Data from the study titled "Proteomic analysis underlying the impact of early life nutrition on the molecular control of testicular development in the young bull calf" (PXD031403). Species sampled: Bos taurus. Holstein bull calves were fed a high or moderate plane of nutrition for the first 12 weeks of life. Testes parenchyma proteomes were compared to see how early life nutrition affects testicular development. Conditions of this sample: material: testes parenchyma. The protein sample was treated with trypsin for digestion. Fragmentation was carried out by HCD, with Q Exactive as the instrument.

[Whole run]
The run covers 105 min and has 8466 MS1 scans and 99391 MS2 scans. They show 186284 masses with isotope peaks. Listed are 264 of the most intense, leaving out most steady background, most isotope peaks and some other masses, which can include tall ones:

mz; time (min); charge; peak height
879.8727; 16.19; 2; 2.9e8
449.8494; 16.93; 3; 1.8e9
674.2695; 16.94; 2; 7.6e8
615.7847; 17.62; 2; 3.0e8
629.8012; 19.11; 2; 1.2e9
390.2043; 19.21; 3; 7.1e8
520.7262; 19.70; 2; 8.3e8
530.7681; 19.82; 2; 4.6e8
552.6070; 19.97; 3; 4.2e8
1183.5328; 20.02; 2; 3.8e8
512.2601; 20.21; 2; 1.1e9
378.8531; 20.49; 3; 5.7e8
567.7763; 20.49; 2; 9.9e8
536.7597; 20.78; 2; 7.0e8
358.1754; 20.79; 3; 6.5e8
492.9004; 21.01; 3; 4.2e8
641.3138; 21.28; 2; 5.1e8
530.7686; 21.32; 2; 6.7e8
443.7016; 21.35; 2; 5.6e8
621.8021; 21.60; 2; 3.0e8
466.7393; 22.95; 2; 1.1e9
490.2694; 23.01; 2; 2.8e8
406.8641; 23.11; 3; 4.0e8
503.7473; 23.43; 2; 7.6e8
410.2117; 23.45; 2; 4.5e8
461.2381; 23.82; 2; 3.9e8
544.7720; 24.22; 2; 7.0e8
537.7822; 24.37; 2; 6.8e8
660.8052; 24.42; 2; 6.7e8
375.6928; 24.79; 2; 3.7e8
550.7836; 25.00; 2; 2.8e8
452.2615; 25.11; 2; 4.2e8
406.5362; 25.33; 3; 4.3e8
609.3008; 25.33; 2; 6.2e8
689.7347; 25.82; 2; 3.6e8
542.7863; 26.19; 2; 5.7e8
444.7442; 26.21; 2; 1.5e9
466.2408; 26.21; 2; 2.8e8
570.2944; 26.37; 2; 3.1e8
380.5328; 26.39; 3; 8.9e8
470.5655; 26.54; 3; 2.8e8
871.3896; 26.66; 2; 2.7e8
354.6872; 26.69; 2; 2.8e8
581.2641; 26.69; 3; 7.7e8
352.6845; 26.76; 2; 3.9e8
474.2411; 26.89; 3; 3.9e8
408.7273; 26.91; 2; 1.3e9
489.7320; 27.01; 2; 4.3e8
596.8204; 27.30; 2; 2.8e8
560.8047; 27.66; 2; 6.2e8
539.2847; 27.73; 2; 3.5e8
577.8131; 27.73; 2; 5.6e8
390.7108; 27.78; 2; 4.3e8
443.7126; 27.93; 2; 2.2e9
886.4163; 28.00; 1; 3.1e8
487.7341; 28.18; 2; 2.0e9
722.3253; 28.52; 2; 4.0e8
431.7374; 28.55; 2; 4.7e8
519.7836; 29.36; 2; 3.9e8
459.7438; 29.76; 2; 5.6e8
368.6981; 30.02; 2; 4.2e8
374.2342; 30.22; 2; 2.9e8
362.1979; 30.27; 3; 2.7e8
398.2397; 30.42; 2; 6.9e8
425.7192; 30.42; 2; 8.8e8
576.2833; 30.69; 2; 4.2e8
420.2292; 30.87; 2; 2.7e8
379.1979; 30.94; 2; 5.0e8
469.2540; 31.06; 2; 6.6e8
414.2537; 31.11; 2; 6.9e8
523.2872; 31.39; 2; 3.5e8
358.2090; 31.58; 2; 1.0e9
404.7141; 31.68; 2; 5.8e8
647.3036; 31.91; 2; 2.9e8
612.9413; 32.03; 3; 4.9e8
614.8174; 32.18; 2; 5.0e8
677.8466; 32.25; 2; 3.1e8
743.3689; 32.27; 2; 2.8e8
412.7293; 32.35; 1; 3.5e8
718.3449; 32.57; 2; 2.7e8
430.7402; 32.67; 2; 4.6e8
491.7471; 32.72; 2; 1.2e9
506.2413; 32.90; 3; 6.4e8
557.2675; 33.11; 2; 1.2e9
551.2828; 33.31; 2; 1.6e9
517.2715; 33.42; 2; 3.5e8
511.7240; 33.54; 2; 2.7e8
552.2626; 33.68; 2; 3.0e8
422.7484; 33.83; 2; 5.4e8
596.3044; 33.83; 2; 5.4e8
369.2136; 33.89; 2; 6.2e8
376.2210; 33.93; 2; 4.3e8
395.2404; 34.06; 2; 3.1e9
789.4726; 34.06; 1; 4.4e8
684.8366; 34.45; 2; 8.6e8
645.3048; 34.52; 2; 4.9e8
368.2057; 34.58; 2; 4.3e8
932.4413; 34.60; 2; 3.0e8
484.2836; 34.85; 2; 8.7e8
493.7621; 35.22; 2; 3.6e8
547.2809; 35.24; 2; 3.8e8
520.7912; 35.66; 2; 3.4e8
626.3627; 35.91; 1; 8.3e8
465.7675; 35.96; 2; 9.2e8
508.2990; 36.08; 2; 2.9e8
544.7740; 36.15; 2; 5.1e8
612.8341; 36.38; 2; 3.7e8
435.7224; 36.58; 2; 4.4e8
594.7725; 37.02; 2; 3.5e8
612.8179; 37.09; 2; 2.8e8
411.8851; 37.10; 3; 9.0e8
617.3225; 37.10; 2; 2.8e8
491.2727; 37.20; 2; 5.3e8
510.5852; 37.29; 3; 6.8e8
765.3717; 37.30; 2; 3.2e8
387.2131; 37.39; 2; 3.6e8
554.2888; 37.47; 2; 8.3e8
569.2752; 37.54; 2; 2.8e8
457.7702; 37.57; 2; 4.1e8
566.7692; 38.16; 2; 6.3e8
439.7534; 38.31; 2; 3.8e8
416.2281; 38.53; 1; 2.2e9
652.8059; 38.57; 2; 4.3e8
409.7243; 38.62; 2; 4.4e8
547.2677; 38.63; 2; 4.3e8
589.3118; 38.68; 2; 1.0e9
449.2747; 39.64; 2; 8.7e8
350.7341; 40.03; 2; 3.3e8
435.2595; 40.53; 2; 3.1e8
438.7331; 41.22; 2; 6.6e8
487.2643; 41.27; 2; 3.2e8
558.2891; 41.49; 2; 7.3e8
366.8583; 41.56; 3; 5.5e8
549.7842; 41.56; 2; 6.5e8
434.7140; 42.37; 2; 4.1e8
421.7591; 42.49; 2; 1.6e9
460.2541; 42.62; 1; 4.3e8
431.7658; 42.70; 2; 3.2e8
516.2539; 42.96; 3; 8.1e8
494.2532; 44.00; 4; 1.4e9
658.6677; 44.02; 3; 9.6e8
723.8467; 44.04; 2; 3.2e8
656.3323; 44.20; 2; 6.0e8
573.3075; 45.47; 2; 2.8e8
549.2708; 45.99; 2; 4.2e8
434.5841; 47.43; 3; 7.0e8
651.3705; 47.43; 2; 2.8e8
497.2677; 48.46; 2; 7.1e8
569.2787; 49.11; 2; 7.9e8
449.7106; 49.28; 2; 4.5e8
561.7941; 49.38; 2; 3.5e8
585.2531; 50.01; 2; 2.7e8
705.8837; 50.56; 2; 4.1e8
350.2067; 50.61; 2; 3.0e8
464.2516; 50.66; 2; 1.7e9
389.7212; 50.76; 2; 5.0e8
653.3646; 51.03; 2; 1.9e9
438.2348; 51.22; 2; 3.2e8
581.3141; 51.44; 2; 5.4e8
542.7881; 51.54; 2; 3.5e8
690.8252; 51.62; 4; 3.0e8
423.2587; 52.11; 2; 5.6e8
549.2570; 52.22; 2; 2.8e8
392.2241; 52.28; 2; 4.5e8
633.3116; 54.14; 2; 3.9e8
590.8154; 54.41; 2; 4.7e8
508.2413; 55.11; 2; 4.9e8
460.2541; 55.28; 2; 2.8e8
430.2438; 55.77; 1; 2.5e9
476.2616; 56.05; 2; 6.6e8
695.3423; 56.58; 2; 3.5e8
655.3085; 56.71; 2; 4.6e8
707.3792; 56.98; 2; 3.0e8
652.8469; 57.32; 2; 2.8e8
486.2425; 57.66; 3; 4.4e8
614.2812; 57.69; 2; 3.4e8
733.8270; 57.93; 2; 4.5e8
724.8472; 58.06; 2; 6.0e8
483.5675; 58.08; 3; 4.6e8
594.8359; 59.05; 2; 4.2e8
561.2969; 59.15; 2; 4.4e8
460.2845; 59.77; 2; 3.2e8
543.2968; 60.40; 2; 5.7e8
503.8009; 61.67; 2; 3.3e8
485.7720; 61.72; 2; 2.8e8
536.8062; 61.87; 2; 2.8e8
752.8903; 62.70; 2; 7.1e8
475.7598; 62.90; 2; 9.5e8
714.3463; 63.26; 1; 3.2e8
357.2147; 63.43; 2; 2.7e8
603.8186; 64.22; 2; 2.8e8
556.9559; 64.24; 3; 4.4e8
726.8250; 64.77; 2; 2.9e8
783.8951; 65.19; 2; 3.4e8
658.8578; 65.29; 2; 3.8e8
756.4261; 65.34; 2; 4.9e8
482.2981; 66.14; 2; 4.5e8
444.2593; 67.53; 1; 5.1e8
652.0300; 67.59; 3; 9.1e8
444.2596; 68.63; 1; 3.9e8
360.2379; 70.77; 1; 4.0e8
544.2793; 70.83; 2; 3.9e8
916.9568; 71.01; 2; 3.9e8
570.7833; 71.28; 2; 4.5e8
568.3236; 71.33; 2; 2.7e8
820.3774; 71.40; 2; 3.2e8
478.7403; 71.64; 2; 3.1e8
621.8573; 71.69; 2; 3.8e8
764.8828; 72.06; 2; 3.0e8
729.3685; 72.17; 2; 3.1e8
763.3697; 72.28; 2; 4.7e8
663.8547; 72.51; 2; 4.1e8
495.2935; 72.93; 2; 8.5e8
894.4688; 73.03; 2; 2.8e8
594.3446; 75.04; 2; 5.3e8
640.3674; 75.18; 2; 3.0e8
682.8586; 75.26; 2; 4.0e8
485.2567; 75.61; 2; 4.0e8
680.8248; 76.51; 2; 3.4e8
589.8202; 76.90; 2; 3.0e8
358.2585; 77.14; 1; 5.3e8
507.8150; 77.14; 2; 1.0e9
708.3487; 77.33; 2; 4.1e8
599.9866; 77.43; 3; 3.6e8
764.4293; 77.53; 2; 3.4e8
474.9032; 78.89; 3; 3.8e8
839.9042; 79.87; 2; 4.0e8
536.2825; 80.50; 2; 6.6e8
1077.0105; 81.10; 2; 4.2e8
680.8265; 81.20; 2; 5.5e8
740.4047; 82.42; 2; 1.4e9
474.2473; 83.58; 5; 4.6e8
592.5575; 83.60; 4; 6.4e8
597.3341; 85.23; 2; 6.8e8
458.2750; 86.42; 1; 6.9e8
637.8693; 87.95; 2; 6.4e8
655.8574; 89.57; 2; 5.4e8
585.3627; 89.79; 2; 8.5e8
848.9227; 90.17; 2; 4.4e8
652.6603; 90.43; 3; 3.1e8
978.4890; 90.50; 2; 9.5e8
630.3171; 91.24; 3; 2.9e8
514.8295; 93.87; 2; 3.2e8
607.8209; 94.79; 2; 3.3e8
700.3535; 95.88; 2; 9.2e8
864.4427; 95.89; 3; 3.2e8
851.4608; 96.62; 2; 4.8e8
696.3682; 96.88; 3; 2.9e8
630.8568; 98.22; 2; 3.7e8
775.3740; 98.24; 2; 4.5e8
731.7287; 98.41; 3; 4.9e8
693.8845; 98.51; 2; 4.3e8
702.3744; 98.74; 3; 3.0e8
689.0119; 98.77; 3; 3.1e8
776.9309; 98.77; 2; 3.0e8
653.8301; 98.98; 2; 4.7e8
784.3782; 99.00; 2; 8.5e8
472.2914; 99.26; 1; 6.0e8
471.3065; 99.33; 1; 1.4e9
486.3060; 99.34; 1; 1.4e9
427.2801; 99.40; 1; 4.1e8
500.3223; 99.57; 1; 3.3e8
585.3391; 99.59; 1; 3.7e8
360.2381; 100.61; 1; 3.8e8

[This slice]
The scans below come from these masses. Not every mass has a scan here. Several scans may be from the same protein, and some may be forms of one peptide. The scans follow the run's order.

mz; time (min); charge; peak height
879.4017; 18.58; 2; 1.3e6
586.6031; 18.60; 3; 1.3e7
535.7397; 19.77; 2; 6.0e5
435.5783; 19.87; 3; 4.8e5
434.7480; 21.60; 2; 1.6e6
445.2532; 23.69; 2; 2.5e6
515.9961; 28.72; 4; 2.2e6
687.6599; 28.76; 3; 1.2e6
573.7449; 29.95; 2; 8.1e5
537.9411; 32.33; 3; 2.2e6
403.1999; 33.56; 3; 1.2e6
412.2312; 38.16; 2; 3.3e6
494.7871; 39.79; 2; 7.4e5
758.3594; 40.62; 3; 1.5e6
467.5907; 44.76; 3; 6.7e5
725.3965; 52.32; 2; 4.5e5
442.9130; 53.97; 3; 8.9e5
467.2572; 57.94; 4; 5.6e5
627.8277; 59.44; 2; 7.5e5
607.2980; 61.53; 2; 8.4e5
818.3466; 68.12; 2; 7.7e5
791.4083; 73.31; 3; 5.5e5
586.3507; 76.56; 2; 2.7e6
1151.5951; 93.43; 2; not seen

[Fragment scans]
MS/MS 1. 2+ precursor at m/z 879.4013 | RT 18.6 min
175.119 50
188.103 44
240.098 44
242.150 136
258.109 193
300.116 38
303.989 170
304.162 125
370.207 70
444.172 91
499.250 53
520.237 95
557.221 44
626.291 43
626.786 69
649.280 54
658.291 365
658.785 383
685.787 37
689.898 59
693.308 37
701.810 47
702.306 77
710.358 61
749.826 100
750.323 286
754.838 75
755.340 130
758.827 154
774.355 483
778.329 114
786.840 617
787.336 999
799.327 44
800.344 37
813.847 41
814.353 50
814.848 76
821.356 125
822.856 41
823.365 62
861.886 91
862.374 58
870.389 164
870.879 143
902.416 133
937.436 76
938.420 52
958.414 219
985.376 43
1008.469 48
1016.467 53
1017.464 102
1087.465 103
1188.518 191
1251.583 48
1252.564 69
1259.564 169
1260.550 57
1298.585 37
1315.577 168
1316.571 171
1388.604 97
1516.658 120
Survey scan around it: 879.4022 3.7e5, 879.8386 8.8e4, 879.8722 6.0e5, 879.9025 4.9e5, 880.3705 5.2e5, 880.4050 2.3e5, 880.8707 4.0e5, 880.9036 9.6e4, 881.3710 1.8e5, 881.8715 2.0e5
Best match: LQQEATEHATESEER (very high, 99%)
From: EMILIN-1 (EMILIN1, E1BLS8)
Peak assignments: 175.119: y_1 | 304.162: y_2 | 520.237: y_4 | 649.280: y_5 | 750.323: y_6 | 821.356: y_7 | 958.414: y_8 | 1087.465: y_9 | 1188.518: y_10 | 1259.564: y_11 | 1388.604: y_12 | 1516.658: y_13 | 758.827: y_13^2 | 822.856: y_14^2 | 242.150: b_2 | 370.207: b_3 | 499.250: b_4 | 937.436: b_8 | 1008.469: b_9 | 685.787: y_12-18^2 | 749.826: y_13-18^2 | 813.847: y_14-18^2 | 814.353: y_14-17^2 | 870.389: precursor-18^2 | 870.879: precursor-17^2 | 814.848: y_14-17^2 13C | 823.365: y_14^2 13C

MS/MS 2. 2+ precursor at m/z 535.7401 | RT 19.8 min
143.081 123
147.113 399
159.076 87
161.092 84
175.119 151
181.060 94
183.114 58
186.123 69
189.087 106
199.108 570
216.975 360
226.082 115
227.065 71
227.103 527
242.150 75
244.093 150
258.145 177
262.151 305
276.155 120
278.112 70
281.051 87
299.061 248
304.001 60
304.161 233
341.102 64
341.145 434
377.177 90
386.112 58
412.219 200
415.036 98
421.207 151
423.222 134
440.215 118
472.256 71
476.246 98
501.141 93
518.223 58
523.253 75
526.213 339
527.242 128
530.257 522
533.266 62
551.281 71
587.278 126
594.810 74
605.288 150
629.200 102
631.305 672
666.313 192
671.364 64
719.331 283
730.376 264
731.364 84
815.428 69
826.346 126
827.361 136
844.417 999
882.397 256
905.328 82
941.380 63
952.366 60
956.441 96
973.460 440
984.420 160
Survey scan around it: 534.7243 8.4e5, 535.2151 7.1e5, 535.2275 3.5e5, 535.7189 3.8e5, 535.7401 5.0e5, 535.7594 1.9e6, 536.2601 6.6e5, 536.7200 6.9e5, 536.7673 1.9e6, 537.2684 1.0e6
Best match: STYNEVDSR (high, 90%)
From: WDFY family member 4 (WDFY4, F1MG90)
Peak assignments: 175.119: y_1 | 262.151: y_2 | 377.177: y_3 | 476.246: y_4 | 605.288: y_5 | 719.331: y_6 | 882.397: y_7 | 189.087: b_2 | 587.278: y_5-18 | 161.092: a_2

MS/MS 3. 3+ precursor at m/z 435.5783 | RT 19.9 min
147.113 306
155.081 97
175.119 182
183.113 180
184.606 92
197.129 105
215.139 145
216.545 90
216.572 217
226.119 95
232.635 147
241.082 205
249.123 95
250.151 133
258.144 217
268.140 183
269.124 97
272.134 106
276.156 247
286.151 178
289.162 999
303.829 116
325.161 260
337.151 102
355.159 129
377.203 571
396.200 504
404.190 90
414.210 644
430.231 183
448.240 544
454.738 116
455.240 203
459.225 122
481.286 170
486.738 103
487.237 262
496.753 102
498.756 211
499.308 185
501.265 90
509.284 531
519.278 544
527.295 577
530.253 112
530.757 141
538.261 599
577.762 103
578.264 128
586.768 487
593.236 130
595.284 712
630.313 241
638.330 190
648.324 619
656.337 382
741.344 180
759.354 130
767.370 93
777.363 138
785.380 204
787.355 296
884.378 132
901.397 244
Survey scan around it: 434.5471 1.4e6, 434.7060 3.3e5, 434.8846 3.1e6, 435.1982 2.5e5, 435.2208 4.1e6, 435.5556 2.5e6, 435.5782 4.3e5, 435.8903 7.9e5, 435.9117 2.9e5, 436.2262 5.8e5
Best match: RQITETKATQ[Deamidated]K (very high, 98%)
From: Ras association (RalGDS/AF-6) and pleckstrin homology domains 1 (RAPH1, A0A3Q1M2Z8)
Peak assignments: 147.113: y_1 | 276.156: y_2 | 377.203: y_3 | 448.240: y_4 | 250.151: b_4^2 | 258.144: y_2-18 | 430.231: y_4-18 | 268.140: b_2-17 | 481.286: b_4-18

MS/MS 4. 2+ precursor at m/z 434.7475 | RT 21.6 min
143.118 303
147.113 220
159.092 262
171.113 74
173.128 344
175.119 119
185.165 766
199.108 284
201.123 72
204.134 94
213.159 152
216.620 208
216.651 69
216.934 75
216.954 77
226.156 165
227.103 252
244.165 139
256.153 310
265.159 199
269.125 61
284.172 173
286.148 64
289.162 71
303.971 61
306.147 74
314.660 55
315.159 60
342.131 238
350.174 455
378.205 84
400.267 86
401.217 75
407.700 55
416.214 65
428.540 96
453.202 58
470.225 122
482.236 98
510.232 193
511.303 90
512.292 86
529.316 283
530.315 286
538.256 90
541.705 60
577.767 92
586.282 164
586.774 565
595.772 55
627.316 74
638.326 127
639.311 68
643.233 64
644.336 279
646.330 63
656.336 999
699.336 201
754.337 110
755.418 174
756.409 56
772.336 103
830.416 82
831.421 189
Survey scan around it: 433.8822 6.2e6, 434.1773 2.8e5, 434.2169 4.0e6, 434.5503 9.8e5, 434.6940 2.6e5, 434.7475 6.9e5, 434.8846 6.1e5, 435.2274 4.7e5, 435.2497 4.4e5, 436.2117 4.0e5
Best match: LVGSDLHK (very high, 99%)
From: EMILIN-1 (EMILIN1, E1BLS8)
Peak assignments: 147.113: y_1 | 284.172: y_2 | 656.336: y_6 | 378.205: y_7^2 | 213.159: b_2 | 638.326: y_6-18 | 639.311: y_6-17 | 185.165: a_2
Likely interfering peptide: KPEDWDERPK, charge 3, m/z 433.88; its peaks: 226.156: b_2 | 244.165: y_2 | 400.267: y_3 | 470.225: b_4 | 644.336: y_5 | 830.416: y_6

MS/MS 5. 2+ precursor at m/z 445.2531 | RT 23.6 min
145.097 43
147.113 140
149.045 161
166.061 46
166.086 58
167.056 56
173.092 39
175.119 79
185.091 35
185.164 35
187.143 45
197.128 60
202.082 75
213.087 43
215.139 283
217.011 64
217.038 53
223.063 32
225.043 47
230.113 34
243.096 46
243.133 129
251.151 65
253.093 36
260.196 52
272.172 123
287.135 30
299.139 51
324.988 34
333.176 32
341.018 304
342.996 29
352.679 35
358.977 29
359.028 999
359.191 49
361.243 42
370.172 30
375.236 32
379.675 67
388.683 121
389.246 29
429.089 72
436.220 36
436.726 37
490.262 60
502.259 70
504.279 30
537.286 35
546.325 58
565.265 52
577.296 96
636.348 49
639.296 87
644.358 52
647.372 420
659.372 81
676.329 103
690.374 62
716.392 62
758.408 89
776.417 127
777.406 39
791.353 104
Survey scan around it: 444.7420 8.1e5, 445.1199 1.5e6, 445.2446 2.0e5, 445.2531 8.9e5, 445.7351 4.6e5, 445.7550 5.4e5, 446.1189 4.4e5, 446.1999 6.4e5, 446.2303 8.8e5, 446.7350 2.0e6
Best match: LETGQTLK (very high, 99%)
From: S1 RNA-binding domain-containing protein 1 (SRBD1, G3N3X2)
Peak assignments: 147.113: y_1 | 260.196: y_2 | 361.243: y_3 | 546.325: y_5 | 647.372: y_6 | 776.417: y_7 | 243.133: b_2 | 758.408: y_7-18 | 215.139: a_2 | 287.135: internal TGQ

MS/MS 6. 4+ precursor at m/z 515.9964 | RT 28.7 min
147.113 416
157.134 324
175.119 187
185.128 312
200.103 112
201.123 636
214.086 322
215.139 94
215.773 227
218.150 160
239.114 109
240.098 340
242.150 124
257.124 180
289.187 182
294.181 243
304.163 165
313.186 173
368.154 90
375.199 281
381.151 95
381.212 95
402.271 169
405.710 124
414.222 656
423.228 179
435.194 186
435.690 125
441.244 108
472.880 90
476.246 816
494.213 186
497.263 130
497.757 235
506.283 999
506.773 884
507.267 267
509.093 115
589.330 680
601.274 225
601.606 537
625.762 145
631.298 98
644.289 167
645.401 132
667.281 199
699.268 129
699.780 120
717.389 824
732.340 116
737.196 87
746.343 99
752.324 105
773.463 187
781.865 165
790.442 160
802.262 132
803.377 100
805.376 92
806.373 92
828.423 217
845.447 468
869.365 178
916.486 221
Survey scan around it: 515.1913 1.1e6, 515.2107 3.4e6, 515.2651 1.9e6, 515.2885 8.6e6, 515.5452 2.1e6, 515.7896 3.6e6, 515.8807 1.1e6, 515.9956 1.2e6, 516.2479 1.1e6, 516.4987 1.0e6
Best match: LQQEATEHATESEERFR (high, 90%)
From: EMILIN-1 (EMILIN1, E1BLS8)
Peak assignments: 175.119: y_1 | 631.298: y_10^2 | 746.343: y_12^2 | 781.865: y_13^2 | 242.150: b_2 | 806.373: y_6-17
Likely interfering peptide: LAQQLTAER, charge 2, m/z 515.29; its peaks: 185.128: b_2 | 304.163: y_2 | 313.186: b_3 | 375.199: y_3 | 441.244: b_4 | 476.246: y_4 | 589.330: y_5 | 717.389: y_6 | 845.447: y_7 | 916.486: y_8

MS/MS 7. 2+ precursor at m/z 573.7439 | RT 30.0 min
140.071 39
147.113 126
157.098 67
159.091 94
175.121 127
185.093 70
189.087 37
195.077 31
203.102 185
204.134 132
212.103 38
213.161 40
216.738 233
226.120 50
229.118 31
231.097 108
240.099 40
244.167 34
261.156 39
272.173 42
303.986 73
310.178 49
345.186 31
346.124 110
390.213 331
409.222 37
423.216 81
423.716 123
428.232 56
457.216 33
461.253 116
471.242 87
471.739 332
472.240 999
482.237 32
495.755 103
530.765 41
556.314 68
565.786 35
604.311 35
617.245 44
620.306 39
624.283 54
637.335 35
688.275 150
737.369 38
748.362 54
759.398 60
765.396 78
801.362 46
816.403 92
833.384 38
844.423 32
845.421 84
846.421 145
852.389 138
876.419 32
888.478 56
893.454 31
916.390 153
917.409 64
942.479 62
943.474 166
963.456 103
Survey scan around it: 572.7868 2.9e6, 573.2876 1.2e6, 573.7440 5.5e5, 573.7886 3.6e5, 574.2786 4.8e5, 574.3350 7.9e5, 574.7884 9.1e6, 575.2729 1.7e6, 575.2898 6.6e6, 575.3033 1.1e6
Best match: TEDLAC[Carbamidomethyl]M[Oxidation]YK (very high, 99%)
From: Cullin-3 (CUL3, A0AAA9T669)
Peak assignments: 147.113: y_1 | 310.178: y_2 | 457.216: y_3 | 617.245: y_4 | 688.275: y_5 | 801.362: y_6 | 916.390: y_7 | 231.097: b_2 | 346.124: b_3 | 624.283: y_5-64 | 737.369: y_6-64 | 852.389: y_7-64 | 203.102: a_2

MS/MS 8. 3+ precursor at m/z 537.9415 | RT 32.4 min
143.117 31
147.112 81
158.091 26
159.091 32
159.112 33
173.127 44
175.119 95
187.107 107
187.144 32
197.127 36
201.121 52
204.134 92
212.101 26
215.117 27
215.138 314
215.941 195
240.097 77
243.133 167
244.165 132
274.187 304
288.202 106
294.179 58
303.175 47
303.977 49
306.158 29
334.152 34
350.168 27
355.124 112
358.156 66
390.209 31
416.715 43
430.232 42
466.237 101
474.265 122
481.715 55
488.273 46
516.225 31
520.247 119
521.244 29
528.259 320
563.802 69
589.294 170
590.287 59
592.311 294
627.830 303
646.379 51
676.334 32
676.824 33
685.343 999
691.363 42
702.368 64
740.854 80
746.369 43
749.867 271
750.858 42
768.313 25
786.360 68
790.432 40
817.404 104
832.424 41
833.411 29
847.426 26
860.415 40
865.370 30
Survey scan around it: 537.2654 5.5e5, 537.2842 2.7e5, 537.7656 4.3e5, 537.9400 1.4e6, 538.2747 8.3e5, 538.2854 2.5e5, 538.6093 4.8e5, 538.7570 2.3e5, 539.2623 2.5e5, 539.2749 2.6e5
Best match: LEDAGALRPQEEAGR (very high, 99%)
From: Pentraxin-related protein PTX3 (PTX3, Q0VCG9)
Peak assignments: 175.119: y_1 | 303.175: y_3 | 563.802: y_10^2 | 592.311: y_11^2 | 627.830: y_12^2 | 685.343: y_13^2 | 749.867: y_14^2 | 243.133: b_2 | 358.156: b_3 | 158.091: y_1-17 | 215.117: y_2-17 | 676.334: y_13-18^2 | 676.824: y_13-17^2 | 740.854: y_14-18^2 | 215.138: a_2

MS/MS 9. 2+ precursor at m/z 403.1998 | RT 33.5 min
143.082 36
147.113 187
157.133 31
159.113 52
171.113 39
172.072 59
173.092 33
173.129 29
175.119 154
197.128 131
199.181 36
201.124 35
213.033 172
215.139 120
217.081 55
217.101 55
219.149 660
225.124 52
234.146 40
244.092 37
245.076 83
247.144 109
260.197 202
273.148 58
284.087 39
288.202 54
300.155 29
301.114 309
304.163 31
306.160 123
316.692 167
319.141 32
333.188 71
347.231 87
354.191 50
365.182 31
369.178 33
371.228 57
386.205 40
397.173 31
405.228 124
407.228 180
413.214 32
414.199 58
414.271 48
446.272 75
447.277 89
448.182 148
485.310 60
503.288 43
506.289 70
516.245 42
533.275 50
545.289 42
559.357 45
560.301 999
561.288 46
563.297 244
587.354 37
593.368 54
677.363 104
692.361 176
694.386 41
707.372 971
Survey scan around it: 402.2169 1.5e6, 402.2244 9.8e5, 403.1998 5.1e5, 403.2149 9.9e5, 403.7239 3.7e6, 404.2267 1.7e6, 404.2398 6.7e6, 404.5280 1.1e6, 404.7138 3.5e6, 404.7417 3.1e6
Best match: not identified

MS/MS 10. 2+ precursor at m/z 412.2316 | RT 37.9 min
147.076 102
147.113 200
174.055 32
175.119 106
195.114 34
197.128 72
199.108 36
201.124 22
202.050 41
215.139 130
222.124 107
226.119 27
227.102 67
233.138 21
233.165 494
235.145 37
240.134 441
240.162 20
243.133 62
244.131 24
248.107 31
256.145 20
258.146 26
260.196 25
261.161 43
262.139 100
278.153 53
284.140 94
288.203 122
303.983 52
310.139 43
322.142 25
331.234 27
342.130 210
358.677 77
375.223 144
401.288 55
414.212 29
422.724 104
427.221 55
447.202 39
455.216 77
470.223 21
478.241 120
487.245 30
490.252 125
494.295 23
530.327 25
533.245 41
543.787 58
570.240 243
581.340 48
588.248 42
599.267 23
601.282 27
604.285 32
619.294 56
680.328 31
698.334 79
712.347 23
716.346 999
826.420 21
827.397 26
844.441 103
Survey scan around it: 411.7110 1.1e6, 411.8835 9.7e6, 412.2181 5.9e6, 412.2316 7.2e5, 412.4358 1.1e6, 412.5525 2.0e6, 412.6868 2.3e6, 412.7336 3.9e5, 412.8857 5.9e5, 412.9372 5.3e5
Best match: EISYAIK (moderate, 70%); other (very low, 30%)
From: Dynamin-2 (DNM2, A6H7I5) (or a close relative), if the peptide is right
Peak assignments: 147.113: y_1 | 260.196: y_2 | 331.234: y_3 | 494.295: y_4 | 243.133: b_2 | 215.139: a_2
Likely interfering peptide: FIEKPEDLDK, charge 3, m/z 411.88; its peaks: 261.161: b_2 | 262.139: y_2 | 375.223: y_3 | 490.252: y_4 | 619.294: y_5 | 716.346: y_6 | 844.441: y_7

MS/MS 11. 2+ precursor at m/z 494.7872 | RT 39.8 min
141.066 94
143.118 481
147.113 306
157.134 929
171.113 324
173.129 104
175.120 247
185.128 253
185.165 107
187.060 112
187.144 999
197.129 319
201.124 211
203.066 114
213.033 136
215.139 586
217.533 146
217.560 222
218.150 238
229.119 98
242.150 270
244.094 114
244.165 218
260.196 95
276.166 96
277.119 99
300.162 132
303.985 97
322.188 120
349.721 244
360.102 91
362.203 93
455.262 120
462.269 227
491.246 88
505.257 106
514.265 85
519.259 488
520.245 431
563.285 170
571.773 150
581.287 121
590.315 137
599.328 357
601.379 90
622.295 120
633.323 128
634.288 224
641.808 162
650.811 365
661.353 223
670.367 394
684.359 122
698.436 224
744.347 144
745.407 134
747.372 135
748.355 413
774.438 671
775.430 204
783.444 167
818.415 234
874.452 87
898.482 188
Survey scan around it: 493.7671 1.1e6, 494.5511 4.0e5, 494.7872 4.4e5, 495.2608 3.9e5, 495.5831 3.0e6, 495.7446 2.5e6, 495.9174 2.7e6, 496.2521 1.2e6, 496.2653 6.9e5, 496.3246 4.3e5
Best match: TILAVETNK (very high, 99%)
From: WDFY family member 4 (WDFY4, F1MG90)
Peak assignments: 147.113: y_1 | 362.203: y_3 | 491.246: y_4 | 590.315: y_5 | 661.353: y_6 | 774.438: y_7 | 215.139: b_2 | 197.129: b_2-18 | 187.144: a_2
Likely interfering peptide: AIGTDEDLAHSSIR, charge 3, m/z 495.58; its peaks: 175.120: y_1 | 185.128: b_2 | 242.150: b_3 | 462.269: y_4 | 599.328: y_5 | 670.367: y_6 | 783.444: y_7

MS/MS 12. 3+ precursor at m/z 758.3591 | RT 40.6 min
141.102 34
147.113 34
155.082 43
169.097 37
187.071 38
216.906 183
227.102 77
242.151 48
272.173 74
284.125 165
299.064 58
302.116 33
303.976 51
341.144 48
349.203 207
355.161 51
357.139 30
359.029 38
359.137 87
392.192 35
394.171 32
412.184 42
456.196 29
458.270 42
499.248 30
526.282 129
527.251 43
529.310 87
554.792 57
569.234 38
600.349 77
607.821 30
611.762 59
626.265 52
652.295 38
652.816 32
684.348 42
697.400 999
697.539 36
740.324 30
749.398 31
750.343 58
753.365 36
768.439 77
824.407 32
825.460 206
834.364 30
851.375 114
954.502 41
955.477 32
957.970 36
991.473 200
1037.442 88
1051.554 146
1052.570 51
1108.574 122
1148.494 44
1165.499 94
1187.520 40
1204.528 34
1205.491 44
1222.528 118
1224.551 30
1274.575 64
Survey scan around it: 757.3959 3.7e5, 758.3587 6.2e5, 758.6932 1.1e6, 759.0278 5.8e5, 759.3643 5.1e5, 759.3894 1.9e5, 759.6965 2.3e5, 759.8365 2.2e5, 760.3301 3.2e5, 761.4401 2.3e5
Best match: GPM[Oxidation]GPP[Oxidation]GPQGEQGPEGAPAASVPR (high, 85%); other (very low, 15%)
From: EMILIN-1 (EMILIN1, E1BLS8)
Peak assignments: 272.173: y_2 | 458.270: y_4 | 529.310: y_5 | 600.349: y_6 | 697.400: y_7 | 349.203: y_7^2 | 768.439: y_8 | 825.460: y_9 | 954.502: y_10 | 1051.554: y_11 | 526.282: y_11^2 | 1108.574: y_12 | 554.792: y_12^2 | 824.407: y_17^2 | 957.970: y_20^2 | 155.082: b_2 | 302.116: b_3 | 359.137: b_4 | 456.196: b_5 | 569.234: b_6 | 626.265: b_7 | 851.375: b_9 | 1037.442: b_11 | 1165.499: b_12 | 1222.528: b_13 | 392.192: b_5-64 | 1205.491: b_13-17 | 141.102: internal AP-28 | 169.097: internal AP | 187.071: internal GE | 227.102: internal PE | 284.125: internal GPE | 341.144: internal GPEG | 355.161: internal PEGA | 412.184: internal PQGE

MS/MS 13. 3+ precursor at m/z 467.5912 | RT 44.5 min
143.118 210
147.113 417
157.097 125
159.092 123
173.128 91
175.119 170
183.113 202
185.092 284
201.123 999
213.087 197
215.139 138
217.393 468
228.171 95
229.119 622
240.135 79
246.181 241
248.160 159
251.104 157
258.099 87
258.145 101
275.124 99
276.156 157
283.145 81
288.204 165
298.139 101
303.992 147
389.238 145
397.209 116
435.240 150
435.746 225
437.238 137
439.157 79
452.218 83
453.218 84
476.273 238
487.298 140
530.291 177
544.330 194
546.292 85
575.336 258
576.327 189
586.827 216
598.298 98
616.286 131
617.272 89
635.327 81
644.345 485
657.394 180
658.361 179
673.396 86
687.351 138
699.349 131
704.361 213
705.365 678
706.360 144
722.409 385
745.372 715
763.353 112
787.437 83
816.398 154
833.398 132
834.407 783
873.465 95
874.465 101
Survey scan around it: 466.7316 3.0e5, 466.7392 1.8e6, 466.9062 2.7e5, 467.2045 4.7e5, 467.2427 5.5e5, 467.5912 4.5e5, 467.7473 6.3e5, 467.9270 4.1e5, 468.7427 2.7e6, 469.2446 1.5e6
Best match: IDLSVKPGESEVK (very high, 99%)
From: WDFY family member 4 (WDFY4, F1MG90)
Peak assignments: 147.113: y_1 | 246.181: y_2 | 745.372: y_7 | 873.465: y_8 | 437.238: y_8^2 | 530.291: y_10^2 | 586.827: y_11^2 | 644.345: y_12^2 | 229.119: b_2 | 228.171: y_2-18 | 201.123: a_2 | 874.465: y_8 13C

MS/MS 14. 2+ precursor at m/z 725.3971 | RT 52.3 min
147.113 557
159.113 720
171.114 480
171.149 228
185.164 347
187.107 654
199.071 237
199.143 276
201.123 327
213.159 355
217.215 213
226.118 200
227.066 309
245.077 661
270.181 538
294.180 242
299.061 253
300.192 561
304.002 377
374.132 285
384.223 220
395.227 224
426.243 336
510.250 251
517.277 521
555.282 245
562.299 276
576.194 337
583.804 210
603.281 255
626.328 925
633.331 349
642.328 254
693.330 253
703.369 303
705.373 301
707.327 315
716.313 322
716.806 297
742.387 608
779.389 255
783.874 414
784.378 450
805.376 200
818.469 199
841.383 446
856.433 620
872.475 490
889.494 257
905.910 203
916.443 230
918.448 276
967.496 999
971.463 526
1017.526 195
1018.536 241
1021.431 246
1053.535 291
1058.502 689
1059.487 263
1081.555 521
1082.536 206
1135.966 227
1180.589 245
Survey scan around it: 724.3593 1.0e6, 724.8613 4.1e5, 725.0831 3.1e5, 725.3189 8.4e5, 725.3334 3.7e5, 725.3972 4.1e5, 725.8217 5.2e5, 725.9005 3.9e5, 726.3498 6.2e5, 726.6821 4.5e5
Best match: VAVVNPQPQPWSK (very high, 99%)
From: Ras association (RalGDS/AF-6) and pleckstrin homology domains 1 (RAPH1, A0A3Q1M2Z8)
Peak assignments: 147.113: y_1 | 517.277: y_4 | 742.387: y_6 | 967.496: y_8 | 1081.555: y_9 | 171.114: b_2 | 270.181: b_3

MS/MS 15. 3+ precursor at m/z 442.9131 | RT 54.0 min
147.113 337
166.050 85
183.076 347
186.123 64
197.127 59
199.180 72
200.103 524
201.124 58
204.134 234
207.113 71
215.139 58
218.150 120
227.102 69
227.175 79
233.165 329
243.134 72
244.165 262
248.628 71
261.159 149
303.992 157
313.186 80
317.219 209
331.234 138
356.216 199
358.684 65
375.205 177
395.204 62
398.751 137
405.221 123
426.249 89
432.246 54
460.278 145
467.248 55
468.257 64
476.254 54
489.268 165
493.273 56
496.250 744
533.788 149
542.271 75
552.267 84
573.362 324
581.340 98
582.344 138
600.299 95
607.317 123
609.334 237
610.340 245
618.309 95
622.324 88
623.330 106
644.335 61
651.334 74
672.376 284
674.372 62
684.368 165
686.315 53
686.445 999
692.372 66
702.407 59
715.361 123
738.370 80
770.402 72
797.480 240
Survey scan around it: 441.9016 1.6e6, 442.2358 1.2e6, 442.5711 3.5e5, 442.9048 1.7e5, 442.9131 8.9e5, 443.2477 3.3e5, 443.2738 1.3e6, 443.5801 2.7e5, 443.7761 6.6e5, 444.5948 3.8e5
Best match: IFASVHPVTPMK (very high, 99%)
From: Pentraxin-related protein PTX3 (PTX3, Q0VCG9)
Peak assignments: 147.113: y_1 | 375.205: y_3 | 476.254: y_4 | 672.376: y_6 | 405.221: y_7^2 | 533.788: y_10^2 | 607.317: y_11^2 | 261.159: b_2 | 489.268: y_9-18^2 | 233.165: a_2

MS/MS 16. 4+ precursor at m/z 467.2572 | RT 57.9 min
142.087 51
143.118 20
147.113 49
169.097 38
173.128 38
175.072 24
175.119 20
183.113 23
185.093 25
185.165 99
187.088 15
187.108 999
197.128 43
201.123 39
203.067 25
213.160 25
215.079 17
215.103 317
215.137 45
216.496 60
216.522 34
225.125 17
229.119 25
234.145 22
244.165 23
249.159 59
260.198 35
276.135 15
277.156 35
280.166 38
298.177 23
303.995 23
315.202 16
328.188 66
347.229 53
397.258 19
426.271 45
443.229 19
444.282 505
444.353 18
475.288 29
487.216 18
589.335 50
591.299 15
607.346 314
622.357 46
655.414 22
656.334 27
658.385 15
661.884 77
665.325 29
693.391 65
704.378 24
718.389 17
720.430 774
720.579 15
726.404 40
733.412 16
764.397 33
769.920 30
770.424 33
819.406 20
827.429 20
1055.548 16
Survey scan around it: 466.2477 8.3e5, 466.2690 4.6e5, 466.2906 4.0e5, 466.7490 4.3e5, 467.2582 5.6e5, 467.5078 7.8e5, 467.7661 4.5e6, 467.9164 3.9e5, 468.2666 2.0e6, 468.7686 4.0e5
Best match: VLDSEGQLRLVGSDLHK (high, 90%)
From: EMILIN-1 (EMILIN1, E1BLS8)
Peak assignments: 147.113: y_1 | 397.258: y_3 | 656.334: y_6 | 661.884: y_12^2 | 726.404: y_13^2 | 769.920: y_14^2 | 827.429: y_15^2 | 213.160: b_2 | 328.188: b_3 | 185.165: a_2 | 770.424: y_14^2 13C

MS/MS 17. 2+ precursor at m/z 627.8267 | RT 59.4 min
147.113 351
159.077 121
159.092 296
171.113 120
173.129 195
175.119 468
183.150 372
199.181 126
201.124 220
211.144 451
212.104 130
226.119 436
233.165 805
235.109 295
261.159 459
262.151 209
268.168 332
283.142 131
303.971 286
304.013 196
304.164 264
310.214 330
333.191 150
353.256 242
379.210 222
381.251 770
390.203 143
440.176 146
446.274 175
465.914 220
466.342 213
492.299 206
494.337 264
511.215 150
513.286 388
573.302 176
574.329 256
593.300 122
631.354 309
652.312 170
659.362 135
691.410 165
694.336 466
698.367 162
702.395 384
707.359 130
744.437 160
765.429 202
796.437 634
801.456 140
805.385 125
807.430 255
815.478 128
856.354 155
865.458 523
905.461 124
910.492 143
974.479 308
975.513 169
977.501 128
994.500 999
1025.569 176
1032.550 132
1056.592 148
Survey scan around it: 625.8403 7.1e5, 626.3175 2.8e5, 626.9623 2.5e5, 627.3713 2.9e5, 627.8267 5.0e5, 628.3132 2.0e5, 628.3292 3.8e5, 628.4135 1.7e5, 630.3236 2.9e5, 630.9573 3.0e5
Best match: FLEYQQLASR (very high, 99%)
From: WDFY family member 4 (WDFY4, F1MG90)
Peak assignments: 175.119: y_1 | 262.151: y_2 | 333.191: y_3 | 446.274: y_4 | 574.329: y_5 | 702.395: y_6 | 865.458: y_7 | 994.500: y_8 | 261.159: b_2 | 390.203: b_3 | 975.513: b_8-18 | 233.165: a_2

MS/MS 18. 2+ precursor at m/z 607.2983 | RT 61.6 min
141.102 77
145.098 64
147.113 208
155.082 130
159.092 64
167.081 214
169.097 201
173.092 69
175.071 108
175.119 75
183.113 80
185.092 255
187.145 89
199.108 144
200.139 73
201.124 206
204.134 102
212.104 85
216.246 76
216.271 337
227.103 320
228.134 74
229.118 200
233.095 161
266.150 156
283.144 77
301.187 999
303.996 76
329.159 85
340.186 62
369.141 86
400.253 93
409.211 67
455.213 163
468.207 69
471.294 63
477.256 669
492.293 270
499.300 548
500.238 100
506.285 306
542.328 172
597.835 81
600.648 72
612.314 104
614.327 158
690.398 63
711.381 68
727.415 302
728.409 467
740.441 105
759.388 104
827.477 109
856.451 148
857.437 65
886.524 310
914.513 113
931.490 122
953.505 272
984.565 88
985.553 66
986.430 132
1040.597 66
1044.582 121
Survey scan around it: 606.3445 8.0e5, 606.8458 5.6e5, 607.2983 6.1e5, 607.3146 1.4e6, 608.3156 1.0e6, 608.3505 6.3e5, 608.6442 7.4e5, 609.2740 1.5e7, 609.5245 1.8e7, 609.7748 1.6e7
Best match: EMPELDPNLR (very high, 99%)
From: S1 RNA-binding domain-containing protein 1 (SRBD1, G3N3X2)
Peak assignments: 175.119: y_1 | 499.300: y_4 | 614.327: y_5 | 727.415: y_6 | 856.451: y_7 | 953.505: y_8 | 477.256: y_8^2 | 233.095: a_2 | 340.186: internal PEL | 455.213: internal PELD
Likely interfering peptide: DSPSVWAAVPGK, charge 2, m/z 607.31; its peaks: 147.113: y_1 | 204.134: y_2 | 301.187: y_3 | 400.253: y_4 | 471.294: y_5 | 542.328: y_6 | 728.409: y_7 | 827.477: y_8 | 914.513: y_9

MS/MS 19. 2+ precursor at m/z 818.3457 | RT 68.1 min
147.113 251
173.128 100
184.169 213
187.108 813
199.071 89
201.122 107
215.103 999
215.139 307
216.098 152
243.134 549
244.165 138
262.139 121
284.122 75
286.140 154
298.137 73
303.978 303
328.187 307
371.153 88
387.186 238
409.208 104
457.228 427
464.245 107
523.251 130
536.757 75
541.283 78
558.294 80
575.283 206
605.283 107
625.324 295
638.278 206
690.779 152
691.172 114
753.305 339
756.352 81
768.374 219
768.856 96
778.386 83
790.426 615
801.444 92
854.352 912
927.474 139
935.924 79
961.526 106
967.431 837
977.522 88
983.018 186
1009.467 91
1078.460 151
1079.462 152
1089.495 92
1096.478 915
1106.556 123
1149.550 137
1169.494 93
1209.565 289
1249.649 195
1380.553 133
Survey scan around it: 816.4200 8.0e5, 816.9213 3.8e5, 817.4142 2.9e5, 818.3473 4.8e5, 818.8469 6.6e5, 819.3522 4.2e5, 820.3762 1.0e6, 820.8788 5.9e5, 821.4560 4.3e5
Best match: no peptide assigned

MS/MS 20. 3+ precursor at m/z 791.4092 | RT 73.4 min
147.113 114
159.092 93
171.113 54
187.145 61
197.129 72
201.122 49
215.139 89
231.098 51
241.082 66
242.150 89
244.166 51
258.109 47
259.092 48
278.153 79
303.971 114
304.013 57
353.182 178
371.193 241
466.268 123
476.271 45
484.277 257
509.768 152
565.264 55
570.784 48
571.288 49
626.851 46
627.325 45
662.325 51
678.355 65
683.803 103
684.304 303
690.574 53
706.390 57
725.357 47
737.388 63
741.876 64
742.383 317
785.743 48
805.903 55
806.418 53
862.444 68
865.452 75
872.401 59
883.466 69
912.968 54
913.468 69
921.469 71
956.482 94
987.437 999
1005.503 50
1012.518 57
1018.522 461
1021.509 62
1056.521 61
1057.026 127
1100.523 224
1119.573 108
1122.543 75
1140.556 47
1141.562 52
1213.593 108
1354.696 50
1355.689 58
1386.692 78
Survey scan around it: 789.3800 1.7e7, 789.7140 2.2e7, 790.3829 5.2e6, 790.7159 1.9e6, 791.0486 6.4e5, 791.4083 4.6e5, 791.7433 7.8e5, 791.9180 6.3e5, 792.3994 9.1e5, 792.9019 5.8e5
Best match: EEINRIQEQLTPSQMVSLEK (very high, 99%)
From: Transcription factor A, mitochondrial (TFAM, Q0II87)
Peak assignments: 147.113: y_1 | 476.271: y_4 | 706.390: y_6 | 921.469: y_8 | 1018.522: y_9 | 509.768: y_9^2 | 1119.573: y_10 | 259.092: b_2 | 883.466: b_7 | 1012.518: b_8 | 1140.556: b_9 | 570.784: b_9^2 | 627.325: b_10^2 | 1354.696: b_11 | 241.082: b_2-18 | 737.388: b_6-18 | 865.452: b_7-18 | 1122.543: b_9-18 | 231.098: a_2 | 785.743: precursor-17^3 | 353.182: internal IQE-18 | 371.193: internal IQE | 571.288: b_9^2 13C | 1141.562: b_9 13C | 1355.689: b_11 13C

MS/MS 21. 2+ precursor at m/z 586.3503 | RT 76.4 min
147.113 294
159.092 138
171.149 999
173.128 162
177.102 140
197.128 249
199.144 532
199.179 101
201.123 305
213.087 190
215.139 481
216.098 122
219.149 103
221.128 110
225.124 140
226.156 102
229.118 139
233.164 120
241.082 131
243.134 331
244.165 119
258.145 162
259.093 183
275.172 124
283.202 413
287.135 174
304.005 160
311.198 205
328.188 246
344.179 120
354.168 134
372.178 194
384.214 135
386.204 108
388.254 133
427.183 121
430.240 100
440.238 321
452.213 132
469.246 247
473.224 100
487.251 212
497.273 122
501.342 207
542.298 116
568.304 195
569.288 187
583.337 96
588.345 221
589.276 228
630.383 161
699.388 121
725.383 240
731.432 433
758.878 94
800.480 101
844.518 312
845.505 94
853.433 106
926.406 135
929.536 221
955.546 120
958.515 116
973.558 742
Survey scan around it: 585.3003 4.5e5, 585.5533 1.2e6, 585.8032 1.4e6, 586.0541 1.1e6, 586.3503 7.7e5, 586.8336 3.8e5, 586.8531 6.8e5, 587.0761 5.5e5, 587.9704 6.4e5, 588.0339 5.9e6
Best match: VVEITELIQK (very high, 99%)
From: Exosome complex component RRP45 (EXOSC9, Q3SWZ4)
Peak assignments: 147.113: y_1 | 275.172: y_2 | 388.254: y_3 | 501.342: y_4 | 630.383: y_5 | 731.432: y_6 | 844.518: y_7 | 973.558: y_8 | 199.144: b_2 | 328.188: b_3 | 258.145: y_2-17 | 955.546: y_8-18 | 171.149: a_2 | 473.224: internal EITE

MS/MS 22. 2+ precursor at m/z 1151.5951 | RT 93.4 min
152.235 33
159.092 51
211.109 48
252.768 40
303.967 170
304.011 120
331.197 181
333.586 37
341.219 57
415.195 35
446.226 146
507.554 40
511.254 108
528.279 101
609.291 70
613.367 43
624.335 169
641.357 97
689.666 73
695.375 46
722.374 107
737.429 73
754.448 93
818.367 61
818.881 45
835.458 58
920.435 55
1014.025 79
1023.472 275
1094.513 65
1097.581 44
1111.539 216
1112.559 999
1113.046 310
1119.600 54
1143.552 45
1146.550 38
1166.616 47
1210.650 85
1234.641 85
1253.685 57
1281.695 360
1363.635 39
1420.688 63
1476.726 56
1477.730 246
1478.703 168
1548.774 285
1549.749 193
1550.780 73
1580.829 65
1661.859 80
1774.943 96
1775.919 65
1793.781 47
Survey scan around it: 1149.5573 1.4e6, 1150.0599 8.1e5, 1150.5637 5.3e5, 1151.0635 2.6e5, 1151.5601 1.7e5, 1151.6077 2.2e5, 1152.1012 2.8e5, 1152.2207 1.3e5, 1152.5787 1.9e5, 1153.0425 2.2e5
Best match: GNISGVLIAGGEN[Deamidated]GNIILYDPSK (high, 95%)
From: Protein transport protein Sec31A (SEC31A, A0AAA9SZZ0)
Peak assignments: 331.197: y_3 | 446.226: y_4 | 609.291: y_5 | 722.374: y_6 | 835.458: y_7 | 1119.600: y_10 | 1234.641: y_11 | 1420.688: y_13 | 1477.730: y_14 | 1548.774: y_15 | 1661.859: y_16 | 1774.943: y_17 | 528.279: b_6 | 641.357: b_7 | 754.448: b_8 | 1580.829: b_17 | 511.254: b_6-17 | 624.335: b_7-17 | 737.429: b_8-17 | 613.367: a_7 | 341.219: internal NII

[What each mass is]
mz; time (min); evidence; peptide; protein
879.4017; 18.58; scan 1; LQQEATEHATESEER; EMILIN1
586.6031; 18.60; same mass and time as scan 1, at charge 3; LQQEATEHATESEER; EMILIN1
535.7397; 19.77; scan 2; STYNEVDSR; WDFY4
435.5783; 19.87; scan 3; RQITETKATQ[Deamidated]K; RAPH1
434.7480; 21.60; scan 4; LVGSDLHK; EMILIN1
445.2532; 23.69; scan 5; LETGQTLK; SRBD1
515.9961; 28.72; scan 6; LQQEATEHATESEERFR; EMILIN1
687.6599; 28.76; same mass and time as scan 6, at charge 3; LQQEATEHATESEERFR; EMILIN1
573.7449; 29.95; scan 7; TEDLAC[Carbamidomethyl]M[Oxidation]YK; CUL3
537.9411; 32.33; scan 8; LEDAGALRPQEEAGR; PTX3
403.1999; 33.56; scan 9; unassigned; -
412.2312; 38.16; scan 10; EISYAIK (uncertain); DNM2 (or a close relative), if the peptide is right
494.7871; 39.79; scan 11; TILAVETNK; WDFY4
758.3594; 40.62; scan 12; GPM[Oxidation]GPP[Oxidation]GPQGEQGPEGAPAASVPR; EMILIN1
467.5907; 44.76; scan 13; IDLSVKPGESEVK; WDFY4
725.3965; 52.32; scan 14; VAVVNPQPQPWSK; RAPH1
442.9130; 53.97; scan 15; IFASVHPVTPMK; PTX3
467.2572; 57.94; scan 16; VLDSEGQLRLVGSDLHK; EMILIN1
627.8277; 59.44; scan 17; FLEYQQLASR; WDFY4
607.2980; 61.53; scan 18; EMPELDPNLR; SRBD1
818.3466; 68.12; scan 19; unassigned; -
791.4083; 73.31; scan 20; EEINRIQEQLTPSQMVSLEK; TFAM
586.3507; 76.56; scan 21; VVEITELIQK; EXOSC9
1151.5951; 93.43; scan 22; GNISGVLIAGGEN[Deamidated]GNIILYDPSK; SEC31A

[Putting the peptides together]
- Scans 1, 4, 6, 12 and 16: 5 peptides of EMILIN-1 (EMILIN1, E1BLS8). These scans cover residues 514-530, 702-718 and 857-880 of its 1026 residues.
- Scans 2, 11, 13 and 17: 4 peptides of WDFY family member 4 (WDFY4, F1MG90). These scans cover residues 51-60, 1308-1316, 2147-2159 and 2889-2897 of its 3188 residues.
- Scans 3 and 14: 2 peptides of Ras association (RalGDS/AF-6) and pleckstrin homology domains 1 (RAPH1, A0A3Q1M2Z8). These scans cover residues 110-120 and 1139-1151 of its 1289 residues.
- Scans 5 and 18: 2 peptides of S1 RNA-binding domain-containing protein 1 (SRBD1, G3N3X2). These scans cover residues 119-126 and 657-666 of its 1008 residues.
- Scans 8 and 15: 2 peptides of Pentraxin-related protein PTX3 (PTX3, Q0VCG9). These scans cover residues 134-148 and 193-204 of its 382 residues.